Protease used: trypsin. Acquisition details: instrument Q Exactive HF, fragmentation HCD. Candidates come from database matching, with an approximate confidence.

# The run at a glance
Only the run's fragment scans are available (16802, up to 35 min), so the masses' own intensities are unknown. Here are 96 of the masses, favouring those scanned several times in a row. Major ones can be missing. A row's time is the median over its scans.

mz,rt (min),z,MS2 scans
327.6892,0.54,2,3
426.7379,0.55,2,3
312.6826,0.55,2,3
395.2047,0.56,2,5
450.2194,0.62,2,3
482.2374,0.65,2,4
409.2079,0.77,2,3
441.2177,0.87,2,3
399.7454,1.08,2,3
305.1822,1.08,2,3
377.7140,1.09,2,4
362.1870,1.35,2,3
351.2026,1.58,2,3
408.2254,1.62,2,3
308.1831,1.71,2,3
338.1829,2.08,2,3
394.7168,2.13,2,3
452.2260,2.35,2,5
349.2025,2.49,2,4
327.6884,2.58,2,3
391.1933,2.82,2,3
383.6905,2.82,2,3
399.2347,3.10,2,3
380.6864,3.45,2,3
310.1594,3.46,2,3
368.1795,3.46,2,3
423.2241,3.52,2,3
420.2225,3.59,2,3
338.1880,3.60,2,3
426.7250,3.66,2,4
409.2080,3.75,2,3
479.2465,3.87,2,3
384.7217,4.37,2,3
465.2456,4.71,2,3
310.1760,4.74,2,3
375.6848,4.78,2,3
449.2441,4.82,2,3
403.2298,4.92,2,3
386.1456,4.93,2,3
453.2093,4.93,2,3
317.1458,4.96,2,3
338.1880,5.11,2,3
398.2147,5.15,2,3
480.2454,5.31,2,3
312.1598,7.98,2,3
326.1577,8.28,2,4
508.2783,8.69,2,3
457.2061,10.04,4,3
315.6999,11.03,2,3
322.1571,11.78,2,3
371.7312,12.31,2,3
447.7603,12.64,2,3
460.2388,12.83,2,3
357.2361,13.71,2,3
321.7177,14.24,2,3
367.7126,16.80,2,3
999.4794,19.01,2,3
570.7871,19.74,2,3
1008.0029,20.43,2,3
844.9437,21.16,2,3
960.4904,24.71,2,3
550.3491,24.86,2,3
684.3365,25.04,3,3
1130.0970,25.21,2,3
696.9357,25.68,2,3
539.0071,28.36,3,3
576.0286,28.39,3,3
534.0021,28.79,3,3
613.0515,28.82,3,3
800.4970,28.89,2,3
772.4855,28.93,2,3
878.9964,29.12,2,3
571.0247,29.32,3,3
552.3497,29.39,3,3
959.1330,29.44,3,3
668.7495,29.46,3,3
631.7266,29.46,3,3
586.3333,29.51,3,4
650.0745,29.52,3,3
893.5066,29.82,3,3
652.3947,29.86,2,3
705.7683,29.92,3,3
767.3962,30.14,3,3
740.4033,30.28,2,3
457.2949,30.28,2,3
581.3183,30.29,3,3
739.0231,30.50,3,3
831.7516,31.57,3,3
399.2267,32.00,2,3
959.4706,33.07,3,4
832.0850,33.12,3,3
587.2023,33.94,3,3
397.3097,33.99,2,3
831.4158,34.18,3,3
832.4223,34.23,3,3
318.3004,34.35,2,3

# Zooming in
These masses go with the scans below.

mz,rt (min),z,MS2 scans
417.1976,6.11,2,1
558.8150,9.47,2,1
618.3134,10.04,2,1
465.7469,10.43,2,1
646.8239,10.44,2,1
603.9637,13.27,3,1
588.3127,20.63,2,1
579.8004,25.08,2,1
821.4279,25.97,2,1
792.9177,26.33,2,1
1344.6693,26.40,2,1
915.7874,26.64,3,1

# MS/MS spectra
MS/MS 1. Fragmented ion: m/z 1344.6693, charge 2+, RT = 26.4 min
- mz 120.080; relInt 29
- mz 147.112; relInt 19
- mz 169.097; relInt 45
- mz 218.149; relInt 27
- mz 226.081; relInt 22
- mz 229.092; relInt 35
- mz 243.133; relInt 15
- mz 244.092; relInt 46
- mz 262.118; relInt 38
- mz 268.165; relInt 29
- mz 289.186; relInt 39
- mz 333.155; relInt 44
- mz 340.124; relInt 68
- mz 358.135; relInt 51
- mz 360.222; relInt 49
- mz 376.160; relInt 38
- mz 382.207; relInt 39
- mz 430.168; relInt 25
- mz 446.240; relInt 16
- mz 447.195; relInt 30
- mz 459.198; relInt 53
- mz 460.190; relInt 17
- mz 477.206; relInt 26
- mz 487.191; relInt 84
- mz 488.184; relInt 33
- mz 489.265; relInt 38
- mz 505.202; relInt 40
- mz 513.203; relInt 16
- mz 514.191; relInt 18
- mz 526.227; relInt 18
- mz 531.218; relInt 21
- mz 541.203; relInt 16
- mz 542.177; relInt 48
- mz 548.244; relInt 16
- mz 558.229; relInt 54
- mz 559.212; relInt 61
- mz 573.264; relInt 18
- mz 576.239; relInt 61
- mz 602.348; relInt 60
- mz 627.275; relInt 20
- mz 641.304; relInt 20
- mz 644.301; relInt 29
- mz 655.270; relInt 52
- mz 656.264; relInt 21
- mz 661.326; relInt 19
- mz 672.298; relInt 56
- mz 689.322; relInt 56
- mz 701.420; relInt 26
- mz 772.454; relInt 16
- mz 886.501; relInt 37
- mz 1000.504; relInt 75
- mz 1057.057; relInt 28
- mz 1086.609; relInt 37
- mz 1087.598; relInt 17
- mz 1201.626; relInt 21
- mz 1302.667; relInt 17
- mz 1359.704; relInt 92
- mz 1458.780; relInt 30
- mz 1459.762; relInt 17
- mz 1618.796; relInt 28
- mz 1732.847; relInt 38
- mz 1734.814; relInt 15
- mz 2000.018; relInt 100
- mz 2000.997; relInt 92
Matched peaks:
147.112	y_1+
218.149	y_2+
289.186	y_3+
360.222	y_4+
489.265	y_5+
602.348	y_6+
701.420	y_7+
772.454	y_8+
886.501	y_9+
1086.609	y_11+
1359.704	y_14+
1458.780	y_15+
1618.796	y_16+
1732.847	y_17+
2000.018	y_20+
1000.504	y_20++
244.092	b_2+
358.135	b_3+
505.202	b_4+
576.239	b_5+
689.322	b_6+
226.081	b_2-H2O+
340.124	b_3-H2O+
487.191	b_4-H2O+
558.229	b_5-H2O+
559.212	b_5-NH3+
672.298	b_6-NH3+
477.206	a_4+
548.244	a_5+
661.326	a_6+
169.097	PA internal
229.092	NN internal
243.133	LE internal
262.118	NF internal
268.165	PAV internal
333.155	NFA internal
376.160	NNF internal
382.207	PAVN internal
446.240	NFAL internal
447.195	NNFA internal
641.304	PAVNC[+57.0215]V internal
120.080	imm(F)
Ranked matches:
#1 ENNFALPAVNC[+57.0215]VGTDSINAVLEAAAK (99%)

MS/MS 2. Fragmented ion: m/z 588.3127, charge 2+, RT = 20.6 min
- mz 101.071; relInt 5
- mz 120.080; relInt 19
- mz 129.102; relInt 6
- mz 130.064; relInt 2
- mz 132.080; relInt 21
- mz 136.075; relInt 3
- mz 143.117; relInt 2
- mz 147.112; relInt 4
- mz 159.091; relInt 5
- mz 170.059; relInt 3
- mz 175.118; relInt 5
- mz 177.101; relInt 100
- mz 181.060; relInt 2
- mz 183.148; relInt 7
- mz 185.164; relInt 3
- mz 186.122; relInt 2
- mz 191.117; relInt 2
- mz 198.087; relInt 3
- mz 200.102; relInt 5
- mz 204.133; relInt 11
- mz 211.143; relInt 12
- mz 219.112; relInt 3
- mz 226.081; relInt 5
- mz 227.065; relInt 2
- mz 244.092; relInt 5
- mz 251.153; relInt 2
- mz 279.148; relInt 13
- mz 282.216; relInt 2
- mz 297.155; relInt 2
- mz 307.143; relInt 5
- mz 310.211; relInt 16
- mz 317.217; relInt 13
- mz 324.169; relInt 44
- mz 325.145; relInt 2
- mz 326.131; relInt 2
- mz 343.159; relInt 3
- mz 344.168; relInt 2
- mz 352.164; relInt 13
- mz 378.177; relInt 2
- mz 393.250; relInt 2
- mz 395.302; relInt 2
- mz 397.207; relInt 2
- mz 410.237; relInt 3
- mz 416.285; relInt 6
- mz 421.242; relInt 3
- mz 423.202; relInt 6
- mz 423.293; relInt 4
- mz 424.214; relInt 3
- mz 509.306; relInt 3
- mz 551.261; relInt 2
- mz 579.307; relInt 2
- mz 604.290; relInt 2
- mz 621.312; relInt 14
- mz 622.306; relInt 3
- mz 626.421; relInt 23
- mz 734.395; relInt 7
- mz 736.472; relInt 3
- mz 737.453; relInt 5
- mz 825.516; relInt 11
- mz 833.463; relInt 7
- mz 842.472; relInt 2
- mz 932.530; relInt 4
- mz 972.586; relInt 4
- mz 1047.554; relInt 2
Matched peaks:
175.118	y_1+
621.312	y_4+
734.395	y_5+
833.463	y_6+
932.530	y_7+
1047.554	y_8+
244.092	b_2+
343.159	b_3+
344.168	y_2-NH3+
604.290	y_4-NH3+
226.081	b_2-H2O+
227.065	b_2-NH3+
325.145	b_3-H2O+
326.131	b_3-NH3+
424.214	b_4-H2O+
101.071	a_1+
579.307	prec-H2O++
136.075	imm(Y)
159.091	imm(W)
Ranked matches:
#1 QDVVLPYWR (99%)

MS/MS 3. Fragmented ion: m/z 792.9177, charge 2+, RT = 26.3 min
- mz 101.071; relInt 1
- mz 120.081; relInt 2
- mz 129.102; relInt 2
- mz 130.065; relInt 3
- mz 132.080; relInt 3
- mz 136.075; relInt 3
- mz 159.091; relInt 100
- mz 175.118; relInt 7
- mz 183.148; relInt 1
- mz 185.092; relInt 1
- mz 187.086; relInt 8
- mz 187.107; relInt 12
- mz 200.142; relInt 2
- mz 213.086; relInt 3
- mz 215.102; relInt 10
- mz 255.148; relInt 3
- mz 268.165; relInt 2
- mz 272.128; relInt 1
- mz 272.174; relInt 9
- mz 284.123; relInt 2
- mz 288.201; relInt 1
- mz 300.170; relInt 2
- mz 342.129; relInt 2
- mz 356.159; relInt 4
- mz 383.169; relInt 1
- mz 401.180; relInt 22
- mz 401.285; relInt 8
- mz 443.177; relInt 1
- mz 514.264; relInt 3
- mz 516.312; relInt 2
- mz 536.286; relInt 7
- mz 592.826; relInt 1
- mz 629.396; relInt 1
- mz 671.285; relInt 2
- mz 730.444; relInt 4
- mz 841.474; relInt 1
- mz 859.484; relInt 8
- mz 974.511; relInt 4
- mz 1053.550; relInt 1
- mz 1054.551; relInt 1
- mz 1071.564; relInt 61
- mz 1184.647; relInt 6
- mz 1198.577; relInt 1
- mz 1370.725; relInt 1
Matched peaks:
175.118	y_1+
288.201	y_2+
401.285	y_3+
516.312	y_4+
629.396	y_5+
730.444	y_6+
859.484	y_7+
974.511	y_8+
1071.564	y_9+
536.286	y_9++
1184.647	y_10+
592.826	y_10++
1370.725	y_11+
215.102	b_2+
401.180	b_3+
514.264	b_4+
841.474	y_7-H2O+
1053.550	y_9-H2O+
383.169	b_3-H2O+
187.107	a_2+
185.092	PD-CO internal
213.086	PD internal
272.174	WL-CO internal
300.170	WL internal
342.129	PDE internal
443.177	PDET internal
671.285	PDETLD internal
159.091	imm(W)
1054.551	y_9-H2O+ M+1
Ranked matches:
#1 DVWLPDETLDLIR (99%)

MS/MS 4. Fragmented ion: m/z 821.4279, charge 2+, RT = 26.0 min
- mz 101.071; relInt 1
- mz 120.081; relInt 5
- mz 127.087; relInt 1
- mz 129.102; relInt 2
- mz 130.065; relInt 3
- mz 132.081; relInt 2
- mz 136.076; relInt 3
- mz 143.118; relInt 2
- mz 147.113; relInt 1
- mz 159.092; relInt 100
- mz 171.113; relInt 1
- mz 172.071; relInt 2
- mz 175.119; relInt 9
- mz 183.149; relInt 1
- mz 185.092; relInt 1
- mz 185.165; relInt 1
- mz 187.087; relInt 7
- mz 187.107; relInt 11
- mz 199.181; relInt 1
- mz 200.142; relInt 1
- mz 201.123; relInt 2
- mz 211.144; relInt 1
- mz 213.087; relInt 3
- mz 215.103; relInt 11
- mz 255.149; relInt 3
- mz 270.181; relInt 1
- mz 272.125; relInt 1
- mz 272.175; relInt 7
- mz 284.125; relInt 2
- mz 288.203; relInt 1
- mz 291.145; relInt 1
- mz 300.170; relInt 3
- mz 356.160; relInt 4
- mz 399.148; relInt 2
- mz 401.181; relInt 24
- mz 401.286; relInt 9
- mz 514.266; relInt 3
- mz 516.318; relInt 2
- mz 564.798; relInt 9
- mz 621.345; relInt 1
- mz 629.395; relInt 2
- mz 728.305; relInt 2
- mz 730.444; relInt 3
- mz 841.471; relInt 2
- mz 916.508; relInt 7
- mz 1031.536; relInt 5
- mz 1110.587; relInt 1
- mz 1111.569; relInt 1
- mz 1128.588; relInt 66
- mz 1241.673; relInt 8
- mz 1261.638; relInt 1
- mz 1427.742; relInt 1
Compared with scan 3, the neutral mass is about 57.02 Da heavier. The peaks in common include scan 3's b_3+, b_4+, y_1+, y_2+, y_3+, y_4+, y_5+ and y_6+. Shifted by that mass, divided by the ion's charge: scan 3's y_7+ to 916.508, y_8+ to 1031.536, y_9+ to 1128.588, y_9++ to 564.798, y_10+ to 1241.673.
Matched peaks:
175.119	y_1+
288.203	y_2+
401.286	y_3+
516.318	y_4+
629.395	y_5+
730.444	y_6+
916.508	y_7+
1031.536	y_8+
1128.588	y_9+
564.798	y_9++
1241.673	y_10+
621.345	y_10++
1427.742	y_11+
215.103	b_2+
401.181	b_3+
514.266	b_4+
1110.587	y_9-H2O+
1111.569	y_9-NH3+
187.107	a_2+
183.149	LP-CO internal
185.092	PD-CO internal
211.144	LP internal
213.087	PD internal
272.175	WL-CO internal
300.170	WL internal
399.148	PDE[+57.0215] internal
728.305	PDE[+57.0215]TLD internal
159.092	imm(W)
Ranked matches:
#1 DVWLPDE[+57.0215]TLDLIR (70%)
#2 another sequence or form (30%)

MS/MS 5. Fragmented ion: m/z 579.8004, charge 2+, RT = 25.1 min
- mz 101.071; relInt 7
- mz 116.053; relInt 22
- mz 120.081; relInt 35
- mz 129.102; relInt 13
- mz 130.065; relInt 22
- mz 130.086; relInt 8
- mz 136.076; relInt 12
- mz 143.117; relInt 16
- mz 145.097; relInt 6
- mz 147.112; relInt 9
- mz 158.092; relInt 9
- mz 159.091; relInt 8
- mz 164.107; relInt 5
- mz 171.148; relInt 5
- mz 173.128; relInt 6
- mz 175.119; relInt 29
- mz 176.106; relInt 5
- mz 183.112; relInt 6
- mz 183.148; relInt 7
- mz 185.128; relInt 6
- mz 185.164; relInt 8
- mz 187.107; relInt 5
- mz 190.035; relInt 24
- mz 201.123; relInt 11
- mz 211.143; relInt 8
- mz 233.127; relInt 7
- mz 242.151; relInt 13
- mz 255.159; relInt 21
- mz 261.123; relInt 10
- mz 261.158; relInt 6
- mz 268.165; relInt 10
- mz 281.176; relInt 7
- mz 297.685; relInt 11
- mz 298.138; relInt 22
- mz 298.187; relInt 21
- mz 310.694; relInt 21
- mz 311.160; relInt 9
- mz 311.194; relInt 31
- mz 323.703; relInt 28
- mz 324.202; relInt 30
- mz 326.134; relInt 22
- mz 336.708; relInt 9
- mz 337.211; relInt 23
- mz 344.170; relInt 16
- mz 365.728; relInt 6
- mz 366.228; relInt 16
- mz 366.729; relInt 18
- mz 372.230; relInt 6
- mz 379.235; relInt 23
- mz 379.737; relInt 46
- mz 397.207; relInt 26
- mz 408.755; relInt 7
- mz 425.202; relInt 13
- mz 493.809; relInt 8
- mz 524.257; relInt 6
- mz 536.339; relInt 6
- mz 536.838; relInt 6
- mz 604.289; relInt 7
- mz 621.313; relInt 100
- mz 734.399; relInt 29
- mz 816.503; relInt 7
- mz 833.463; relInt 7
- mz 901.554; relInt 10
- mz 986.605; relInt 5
Relative to scan 2, the neutral mass is about 17.02 Da lighter. The peaks in common include scan 2's y_1+, y_4+, y_5+ and y_6+. Shifted by that mass: that scan's b_3+ to 326.134.
Matched peaks:
175.119	y_1+
524.257	y_3+
621.313	y_4+
311.160	y_4++
734.399	y_5+
833.463	y_6+
326.134	b_3+
425.202	b_4+
158.092	y_1-NH3+
344.170	y_2-NH3+
604.289	y_4-NH3+
298.138	a_3+
397.207	a_4+
101.071	imm(Q)
136.076	imm(Y)
159.091	imm(W)
Ranked matches:
#1 [-17.0265]-QDVVLPYWR (99%)

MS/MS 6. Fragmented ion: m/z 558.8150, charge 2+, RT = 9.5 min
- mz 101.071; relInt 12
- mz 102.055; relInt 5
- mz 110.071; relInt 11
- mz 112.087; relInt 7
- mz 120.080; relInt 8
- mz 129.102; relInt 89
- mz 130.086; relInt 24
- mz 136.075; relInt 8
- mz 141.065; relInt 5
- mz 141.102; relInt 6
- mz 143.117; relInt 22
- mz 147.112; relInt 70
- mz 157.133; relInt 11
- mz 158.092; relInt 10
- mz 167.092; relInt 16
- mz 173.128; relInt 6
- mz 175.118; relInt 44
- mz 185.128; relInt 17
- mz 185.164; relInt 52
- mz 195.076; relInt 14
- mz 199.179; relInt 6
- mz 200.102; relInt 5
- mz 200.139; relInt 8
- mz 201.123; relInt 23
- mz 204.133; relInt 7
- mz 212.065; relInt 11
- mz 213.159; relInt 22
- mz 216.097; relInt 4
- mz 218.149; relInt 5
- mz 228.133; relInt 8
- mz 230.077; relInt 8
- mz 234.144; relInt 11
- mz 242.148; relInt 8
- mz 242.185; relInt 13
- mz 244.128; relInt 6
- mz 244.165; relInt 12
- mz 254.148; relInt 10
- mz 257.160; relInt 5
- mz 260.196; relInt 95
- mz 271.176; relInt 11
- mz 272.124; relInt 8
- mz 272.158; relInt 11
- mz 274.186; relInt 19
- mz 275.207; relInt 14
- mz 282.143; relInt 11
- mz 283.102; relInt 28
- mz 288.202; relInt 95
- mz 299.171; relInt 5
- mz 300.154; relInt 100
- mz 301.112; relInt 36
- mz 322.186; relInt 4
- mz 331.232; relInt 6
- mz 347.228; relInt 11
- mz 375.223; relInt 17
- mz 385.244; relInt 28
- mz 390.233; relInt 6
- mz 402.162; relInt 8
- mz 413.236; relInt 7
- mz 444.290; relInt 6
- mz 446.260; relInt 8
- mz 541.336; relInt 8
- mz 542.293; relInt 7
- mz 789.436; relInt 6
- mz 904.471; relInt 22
Matched peaks:
147.112	y_1+
275.207	y_2+
390.233	y_3+
789.436	y_7+
904.471	y_8+
213.159	b_2+
129.102	y_1-H2O+
130.086	y_1-NH3+
185.164	a_2+
101.071	imm(Q)
Ranked matches:
#1 LVDSQAIDKK (98%)

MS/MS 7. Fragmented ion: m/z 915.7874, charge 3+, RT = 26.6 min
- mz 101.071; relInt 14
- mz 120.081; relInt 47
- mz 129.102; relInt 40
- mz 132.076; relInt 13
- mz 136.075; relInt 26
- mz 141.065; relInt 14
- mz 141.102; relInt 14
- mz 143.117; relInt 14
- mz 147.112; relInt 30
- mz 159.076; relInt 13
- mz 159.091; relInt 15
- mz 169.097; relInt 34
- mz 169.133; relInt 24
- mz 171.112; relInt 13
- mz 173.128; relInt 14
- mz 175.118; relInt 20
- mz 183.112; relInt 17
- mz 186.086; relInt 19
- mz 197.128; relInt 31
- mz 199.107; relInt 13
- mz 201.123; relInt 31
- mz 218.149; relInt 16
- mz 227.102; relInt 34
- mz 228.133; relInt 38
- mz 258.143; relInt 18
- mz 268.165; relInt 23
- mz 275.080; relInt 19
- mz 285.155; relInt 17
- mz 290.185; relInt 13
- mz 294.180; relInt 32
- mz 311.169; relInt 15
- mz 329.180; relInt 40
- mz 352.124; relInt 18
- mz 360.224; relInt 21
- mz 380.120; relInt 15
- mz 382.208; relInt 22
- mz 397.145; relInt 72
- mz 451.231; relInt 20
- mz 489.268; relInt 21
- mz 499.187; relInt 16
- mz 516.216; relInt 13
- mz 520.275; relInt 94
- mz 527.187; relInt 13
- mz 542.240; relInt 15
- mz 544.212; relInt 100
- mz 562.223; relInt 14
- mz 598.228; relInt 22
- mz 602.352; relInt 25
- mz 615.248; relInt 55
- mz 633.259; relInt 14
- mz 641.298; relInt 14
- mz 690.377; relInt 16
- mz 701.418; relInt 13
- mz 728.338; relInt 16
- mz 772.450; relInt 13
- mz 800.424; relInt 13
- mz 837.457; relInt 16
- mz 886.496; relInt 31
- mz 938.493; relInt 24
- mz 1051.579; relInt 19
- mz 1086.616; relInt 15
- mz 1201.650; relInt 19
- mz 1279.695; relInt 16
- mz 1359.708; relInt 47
Matched peaks:
147.112	y_1+
218.149	y_2+
360.224	y_4+
489.268	y_5+
602.352	y_6+
701.418	y_7+
772.450	y_8+
886.496	y_9+
1086.616	y_11+
1201.650	y_12+
1359.708	y_14+
562.223	b_4+
633.259	b_5+
129.102	y_1-H2O+
201.123	y_2-NH3+
397.145	b_3-H2O+
544.212	b_4-H2O+
615.248	b_5-H2O+
728.338	b_6-H2O+
159.076	a_1+
258.143	VGT internal
268.165	PAV internal
285.155	AVN internal
382.208	PAVN internal
542.240	PAVNC[+57.0215] internal
120.081	imm(F)
Ranked matches:
#1 [+57.0215]-ENNFALPAVNC[+57.0215]VGTDSINAVLEAAAK (40%)
#2 E[+57.0215]NNFALPAVNC[+57.0215]VGTDSINAVLEAAAK (25%)
#3 another sequence or form (35%)

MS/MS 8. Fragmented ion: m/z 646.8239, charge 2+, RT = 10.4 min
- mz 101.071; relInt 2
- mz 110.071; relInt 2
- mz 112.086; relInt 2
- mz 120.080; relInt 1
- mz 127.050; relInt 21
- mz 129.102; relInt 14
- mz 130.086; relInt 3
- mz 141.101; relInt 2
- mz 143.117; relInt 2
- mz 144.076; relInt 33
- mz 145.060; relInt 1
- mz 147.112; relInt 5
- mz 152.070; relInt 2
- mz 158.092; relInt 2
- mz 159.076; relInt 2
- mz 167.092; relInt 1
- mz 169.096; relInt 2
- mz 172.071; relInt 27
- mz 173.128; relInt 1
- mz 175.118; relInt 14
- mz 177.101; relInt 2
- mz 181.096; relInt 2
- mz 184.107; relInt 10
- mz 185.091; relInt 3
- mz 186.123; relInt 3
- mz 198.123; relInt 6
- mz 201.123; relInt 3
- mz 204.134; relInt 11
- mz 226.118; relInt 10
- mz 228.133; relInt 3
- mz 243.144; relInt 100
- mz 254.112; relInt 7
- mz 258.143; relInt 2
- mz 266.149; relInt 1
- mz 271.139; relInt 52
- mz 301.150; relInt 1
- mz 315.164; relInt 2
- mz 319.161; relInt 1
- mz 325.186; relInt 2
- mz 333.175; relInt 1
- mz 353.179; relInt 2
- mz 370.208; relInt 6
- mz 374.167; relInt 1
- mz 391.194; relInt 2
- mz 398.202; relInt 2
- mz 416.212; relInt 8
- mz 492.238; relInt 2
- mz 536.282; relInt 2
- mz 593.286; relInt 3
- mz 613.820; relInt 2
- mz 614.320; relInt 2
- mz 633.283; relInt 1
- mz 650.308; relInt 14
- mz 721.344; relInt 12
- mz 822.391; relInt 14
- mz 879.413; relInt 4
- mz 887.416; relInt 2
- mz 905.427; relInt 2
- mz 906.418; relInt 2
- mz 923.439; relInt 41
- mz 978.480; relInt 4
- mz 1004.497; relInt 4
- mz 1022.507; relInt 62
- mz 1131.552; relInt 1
Matched peaks:
175.118	y_1+
391.194	y_3+
492.238	y_4+
593.286	y_5+
650.308	y_6+
721.344	y_7+
822.391	y_8+
923.439	y_9+
1022.507	y_10+
172.071	b_1+
271.139	b_2+
370.208	b_3+
158.092	y_1-NH3+
374.167	y_3-NH3+
633.283	y_6-NH3+
905.427	y_9-H2O+
906.418	y_9-NH3+
1004.497	y_10-H2O+
254.112	b_2-NH3+
353.179	b_3-NH3+
144.076	a_1+
243.144	a_2+
159.076	GT internal
173.128	VT-CO internal
201.123	VT internal
112.086	imm(R-NH3)
Ranked matches:
#1 [+57.0215]-NVVTTAGTTSER (80%)
#2 another sequence or form (20%)

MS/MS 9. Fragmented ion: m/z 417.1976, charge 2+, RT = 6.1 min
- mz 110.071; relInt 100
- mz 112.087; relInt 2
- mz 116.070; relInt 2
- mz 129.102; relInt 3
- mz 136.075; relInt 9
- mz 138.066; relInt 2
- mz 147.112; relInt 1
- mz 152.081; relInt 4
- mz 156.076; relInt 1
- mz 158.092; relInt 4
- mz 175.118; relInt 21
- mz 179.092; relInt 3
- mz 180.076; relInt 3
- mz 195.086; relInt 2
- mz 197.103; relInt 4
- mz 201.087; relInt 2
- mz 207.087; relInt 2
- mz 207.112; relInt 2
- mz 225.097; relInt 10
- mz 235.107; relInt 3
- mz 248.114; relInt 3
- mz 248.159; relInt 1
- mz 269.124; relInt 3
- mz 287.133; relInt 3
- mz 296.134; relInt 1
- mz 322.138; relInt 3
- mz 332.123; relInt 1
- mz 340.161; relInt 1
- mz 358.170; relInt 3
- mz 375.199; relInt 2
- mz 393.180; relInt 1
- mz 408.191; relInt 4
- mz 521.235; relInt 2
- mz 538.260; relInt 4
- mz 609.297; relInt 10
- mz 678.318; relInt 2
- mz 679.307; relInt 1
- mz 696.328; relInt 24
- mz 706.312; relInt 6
Matched peaks:
175.118	y_1+
375.199	y_3+
538.260	y_4+
609.297	y_5+
696.328	y_6+
225.097	b_2+
296.134	b_3+
158.092	y_1-NH3+
287.133	y_2-NH3+
358.170	y_3-NH3+
521.235	y_4-NH3+
678.318	y_6-H2O+
679.307	y_6-NH3+
207.087	b_2-H2O+
197.103	a_2+
408.191	prec-H2O++
201.087	AE internal
207.112	AY-CO internal
235.107	AY internal
322.138	SAY internal
110.071	imm(H)
112.087	imm(R-NH3)
136.075	imm(Y)
Ranked matches:
#1 HSAYAER (99%)

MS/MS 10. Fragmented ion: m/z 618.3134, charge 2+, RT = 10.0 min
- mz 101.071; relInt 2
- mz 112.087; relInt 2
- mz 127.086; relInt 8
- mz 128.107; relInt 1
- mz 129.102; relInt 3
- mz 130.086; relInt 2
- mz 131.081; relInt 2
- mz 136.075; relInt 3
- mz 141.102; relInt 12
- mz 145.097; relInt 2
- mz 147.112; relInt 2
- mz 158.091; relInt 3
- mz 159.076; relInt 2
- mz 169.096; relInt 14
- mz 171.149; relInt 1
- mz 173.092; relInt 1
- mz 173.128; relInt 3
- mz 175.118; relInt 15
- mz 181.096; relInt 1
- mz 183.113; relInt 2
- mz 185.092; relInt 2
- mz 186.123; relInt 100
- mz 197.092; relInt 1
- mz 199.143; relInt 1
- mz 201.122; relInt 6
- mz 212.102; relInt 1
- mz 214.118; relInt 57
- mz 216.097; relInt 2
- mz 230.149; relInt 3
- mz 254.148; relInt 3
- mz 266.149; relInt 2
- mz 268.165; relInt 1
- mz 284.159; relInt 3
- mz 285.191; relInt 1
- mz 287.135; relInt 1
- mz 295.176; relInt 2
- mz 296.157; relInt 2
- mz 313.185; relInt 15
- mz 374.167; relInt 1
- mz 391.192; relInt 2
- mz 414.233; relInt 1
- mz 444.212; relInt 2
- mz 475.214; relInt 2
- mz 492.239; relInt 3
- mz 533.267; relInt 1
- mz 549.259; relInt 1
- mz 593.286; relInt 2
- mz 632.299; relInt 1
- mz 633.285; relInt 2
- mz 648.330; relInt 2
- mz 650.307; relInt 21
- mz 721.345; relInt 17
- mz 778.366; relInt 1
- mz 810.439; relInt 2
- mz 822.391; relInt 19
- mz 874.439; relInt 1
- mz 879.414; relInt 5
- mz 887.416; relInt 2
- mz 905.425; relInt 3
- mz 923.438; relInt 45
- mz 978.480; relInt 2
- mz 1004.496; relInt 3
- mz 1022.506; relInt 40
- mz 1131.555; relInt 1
Matched peaks:
175.118	y_1+
391.192	y_3+
492.239	y_4+
593.286	y_5+
650.307	y_6+
721.345	y_7+
822.391	y_8+
923.438	y_9+
1022.506	y_10+
214.118	b_2+
313.185	b_3+
414.233	b_4+
158.091	y_1-NH3+
287.135	y_2-NH3+
374.167	y_3-NH3+
475.214	y_4-NH3+
632.299	y_6-H2O+
633.285	y_6-NH3+
905.425	y_9-H2O+
1004.496	y_10-H2O+
197.092	b_2-NH3+
295.176	b_3-H2O+
296.157	b_3-NH3+
186.123	a_2+
285.191	a_3+
131.081	GT-CO internal
145.097	TA-CO internal
159.076	GT internal
171.149	VV-CO internal
173.092	TA internal
173.128	VT-CO internal
183.113	VT-H2O internal
199.143	VV internal
201.122	VT internal
112.087	imm(R-NH3)
Ranked matches:
#1 NVVTTAGTTSER (99%)

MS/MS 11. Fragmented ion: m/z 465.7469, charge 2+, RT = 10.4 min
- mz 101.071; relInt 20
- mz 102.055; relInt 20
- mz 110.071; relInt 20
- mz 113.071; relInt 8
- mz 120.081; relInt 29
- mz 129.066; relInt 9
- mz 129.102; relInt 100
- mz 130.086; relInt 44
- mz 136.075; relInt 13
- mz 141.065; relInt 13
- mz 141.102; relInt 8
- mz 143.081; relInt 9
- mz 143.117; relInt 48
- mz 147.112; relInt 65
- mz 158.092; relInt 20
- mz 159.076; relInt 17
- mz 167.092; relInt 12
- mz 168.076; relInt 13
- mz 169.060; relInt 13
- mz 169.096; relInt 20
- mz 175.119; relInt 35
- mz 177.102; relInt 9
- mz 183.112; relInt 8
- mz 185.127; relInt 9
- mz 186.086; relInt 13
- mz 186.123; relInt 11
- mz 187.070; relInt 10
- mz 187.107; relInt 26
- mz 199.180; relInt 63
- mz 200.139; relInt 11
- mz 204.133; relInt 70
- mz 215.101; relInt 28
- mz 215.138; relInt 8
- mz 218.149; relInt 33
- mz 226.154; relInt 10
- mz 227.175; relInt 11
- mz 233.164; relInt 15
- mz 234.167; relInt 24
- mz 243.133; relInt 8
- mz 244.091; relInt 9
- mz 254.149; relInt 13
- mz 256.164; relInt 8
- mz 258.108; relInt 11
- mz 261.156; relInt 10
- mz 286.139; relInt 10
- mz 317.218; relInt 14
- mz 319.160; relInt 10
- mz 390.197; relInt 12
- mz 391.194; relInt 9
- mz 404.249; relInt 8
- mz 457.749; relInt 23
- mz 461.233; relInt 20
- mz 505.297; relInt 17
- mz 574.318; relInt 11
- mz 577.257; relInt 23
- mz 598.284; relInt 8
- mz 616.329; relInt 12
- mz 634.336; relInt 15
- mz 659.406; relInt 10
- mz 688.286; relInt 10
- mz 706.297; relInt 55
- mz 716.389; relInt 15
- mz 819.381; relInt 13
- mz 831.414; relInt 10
Matched peaks:
147.112	y_1+
319.160	y_3+
390.197	y_4+
461.233	y_5+
574.318	y_6+
716.389	y_8+
831.414	y_9+
215.101	b_2+
286.139	b_3+
129.102	y_1-H2O+
130.086	y_1-NH3+
187.107	a_2+
244.091	AGD internal
256.164	AAI internal
258.108	DAA internal
Ranked matches:
#1 VDAAIAAGDK (98%)

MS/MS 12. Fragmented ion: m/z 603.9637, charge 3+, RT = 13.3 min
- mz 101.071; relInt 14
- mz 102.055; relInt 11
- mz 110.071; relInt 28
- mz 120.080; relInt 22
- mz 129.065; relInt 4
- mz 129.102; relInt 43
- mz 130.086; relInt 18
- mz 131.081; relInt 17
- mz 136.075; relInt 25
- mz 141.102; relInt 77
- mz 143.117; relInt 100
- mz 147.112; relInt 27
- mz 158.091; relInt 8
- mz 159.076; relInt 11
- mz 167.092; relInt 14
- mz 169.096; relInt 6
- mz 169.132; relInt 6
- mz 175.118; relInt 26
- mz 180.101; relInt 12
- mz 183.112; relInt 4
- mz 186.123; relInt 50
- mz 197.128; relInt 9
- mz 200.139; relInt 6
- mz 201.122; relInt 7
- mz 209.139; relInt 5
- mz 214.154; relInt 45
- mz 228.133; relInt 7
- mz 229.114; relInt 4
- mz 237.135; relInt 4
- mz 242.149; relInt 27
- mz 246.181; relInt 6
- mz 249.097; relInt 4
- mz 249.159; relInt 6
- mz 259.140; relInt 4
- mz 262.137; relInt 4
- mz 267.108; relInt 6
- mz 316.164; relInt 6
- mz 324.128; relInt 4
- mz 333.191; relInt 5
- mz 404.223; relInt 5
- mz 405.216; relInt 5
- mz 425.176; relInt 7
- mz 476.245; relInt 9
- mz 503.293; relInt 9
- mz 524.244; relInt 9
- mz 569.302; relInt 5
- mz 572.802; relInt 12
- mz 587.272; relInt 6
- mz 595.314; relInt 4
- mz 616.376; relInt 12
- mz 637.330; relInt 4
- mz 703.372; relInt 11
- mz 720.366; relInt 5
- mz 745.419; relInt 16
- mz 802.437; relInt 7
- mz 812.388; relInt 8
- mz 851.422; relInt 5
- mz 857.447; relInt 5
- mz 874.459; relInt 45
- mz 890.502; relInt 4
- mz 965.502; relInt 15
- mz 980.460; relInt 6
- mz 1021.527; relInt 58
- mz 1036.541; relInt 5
Matched peaks:
147.112	y_1+
246.181	y_2+
569.302	y_4+
812.388	y_6+
159.076	b_2+
425.176	b_4+
524.244	b_5+
637.330	b_6+
129.102	y_1-H2O+
130.086	y_1-NH3+
720.366	b_7-H2O+
131.081	a_2+
102.055	imm(E)
110.071	imm(H)
Ranked matches:
#1 SAEHVLTM[+15.9949]LNEH[+57.0215]EVK (65%)
#2 SAEHVLTM[+15.9949]LNEHE[+57.0215]VK (5%)
#3 another sequence or form (30%)

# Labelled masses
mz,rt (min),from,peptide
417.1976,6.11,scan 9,HSAYAER
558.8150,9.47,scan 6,LVDSQAIDKK
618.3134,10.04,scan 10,NVVTTAGTTSER
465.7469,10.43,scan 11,VDAAIAAGDK
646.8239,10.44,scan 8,[+57.0215]-NVVTTAGTTSER (uncertain)
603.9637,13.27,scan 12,SAEHVLTM[+15.9949]LNEH[+57.0215]EVK (uncertain)
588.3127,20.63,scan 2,QDVVLPYWR
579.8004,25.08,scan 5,[-17.0265]-QDVVLPYWR
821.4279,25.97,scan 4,DVWLPDE[+57.0215]TLDLIR (uncertain)
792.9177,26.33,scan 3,DVWLPDETLDLIR
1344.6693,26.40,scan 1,ENNFALPAVNC[+57.0215]VGTDSINAVLEAAAK
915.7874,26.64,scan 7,[+57.0215]-ENNFALPAVNC[+57.0215]VGTDSINAVLEAAAK (only a guess)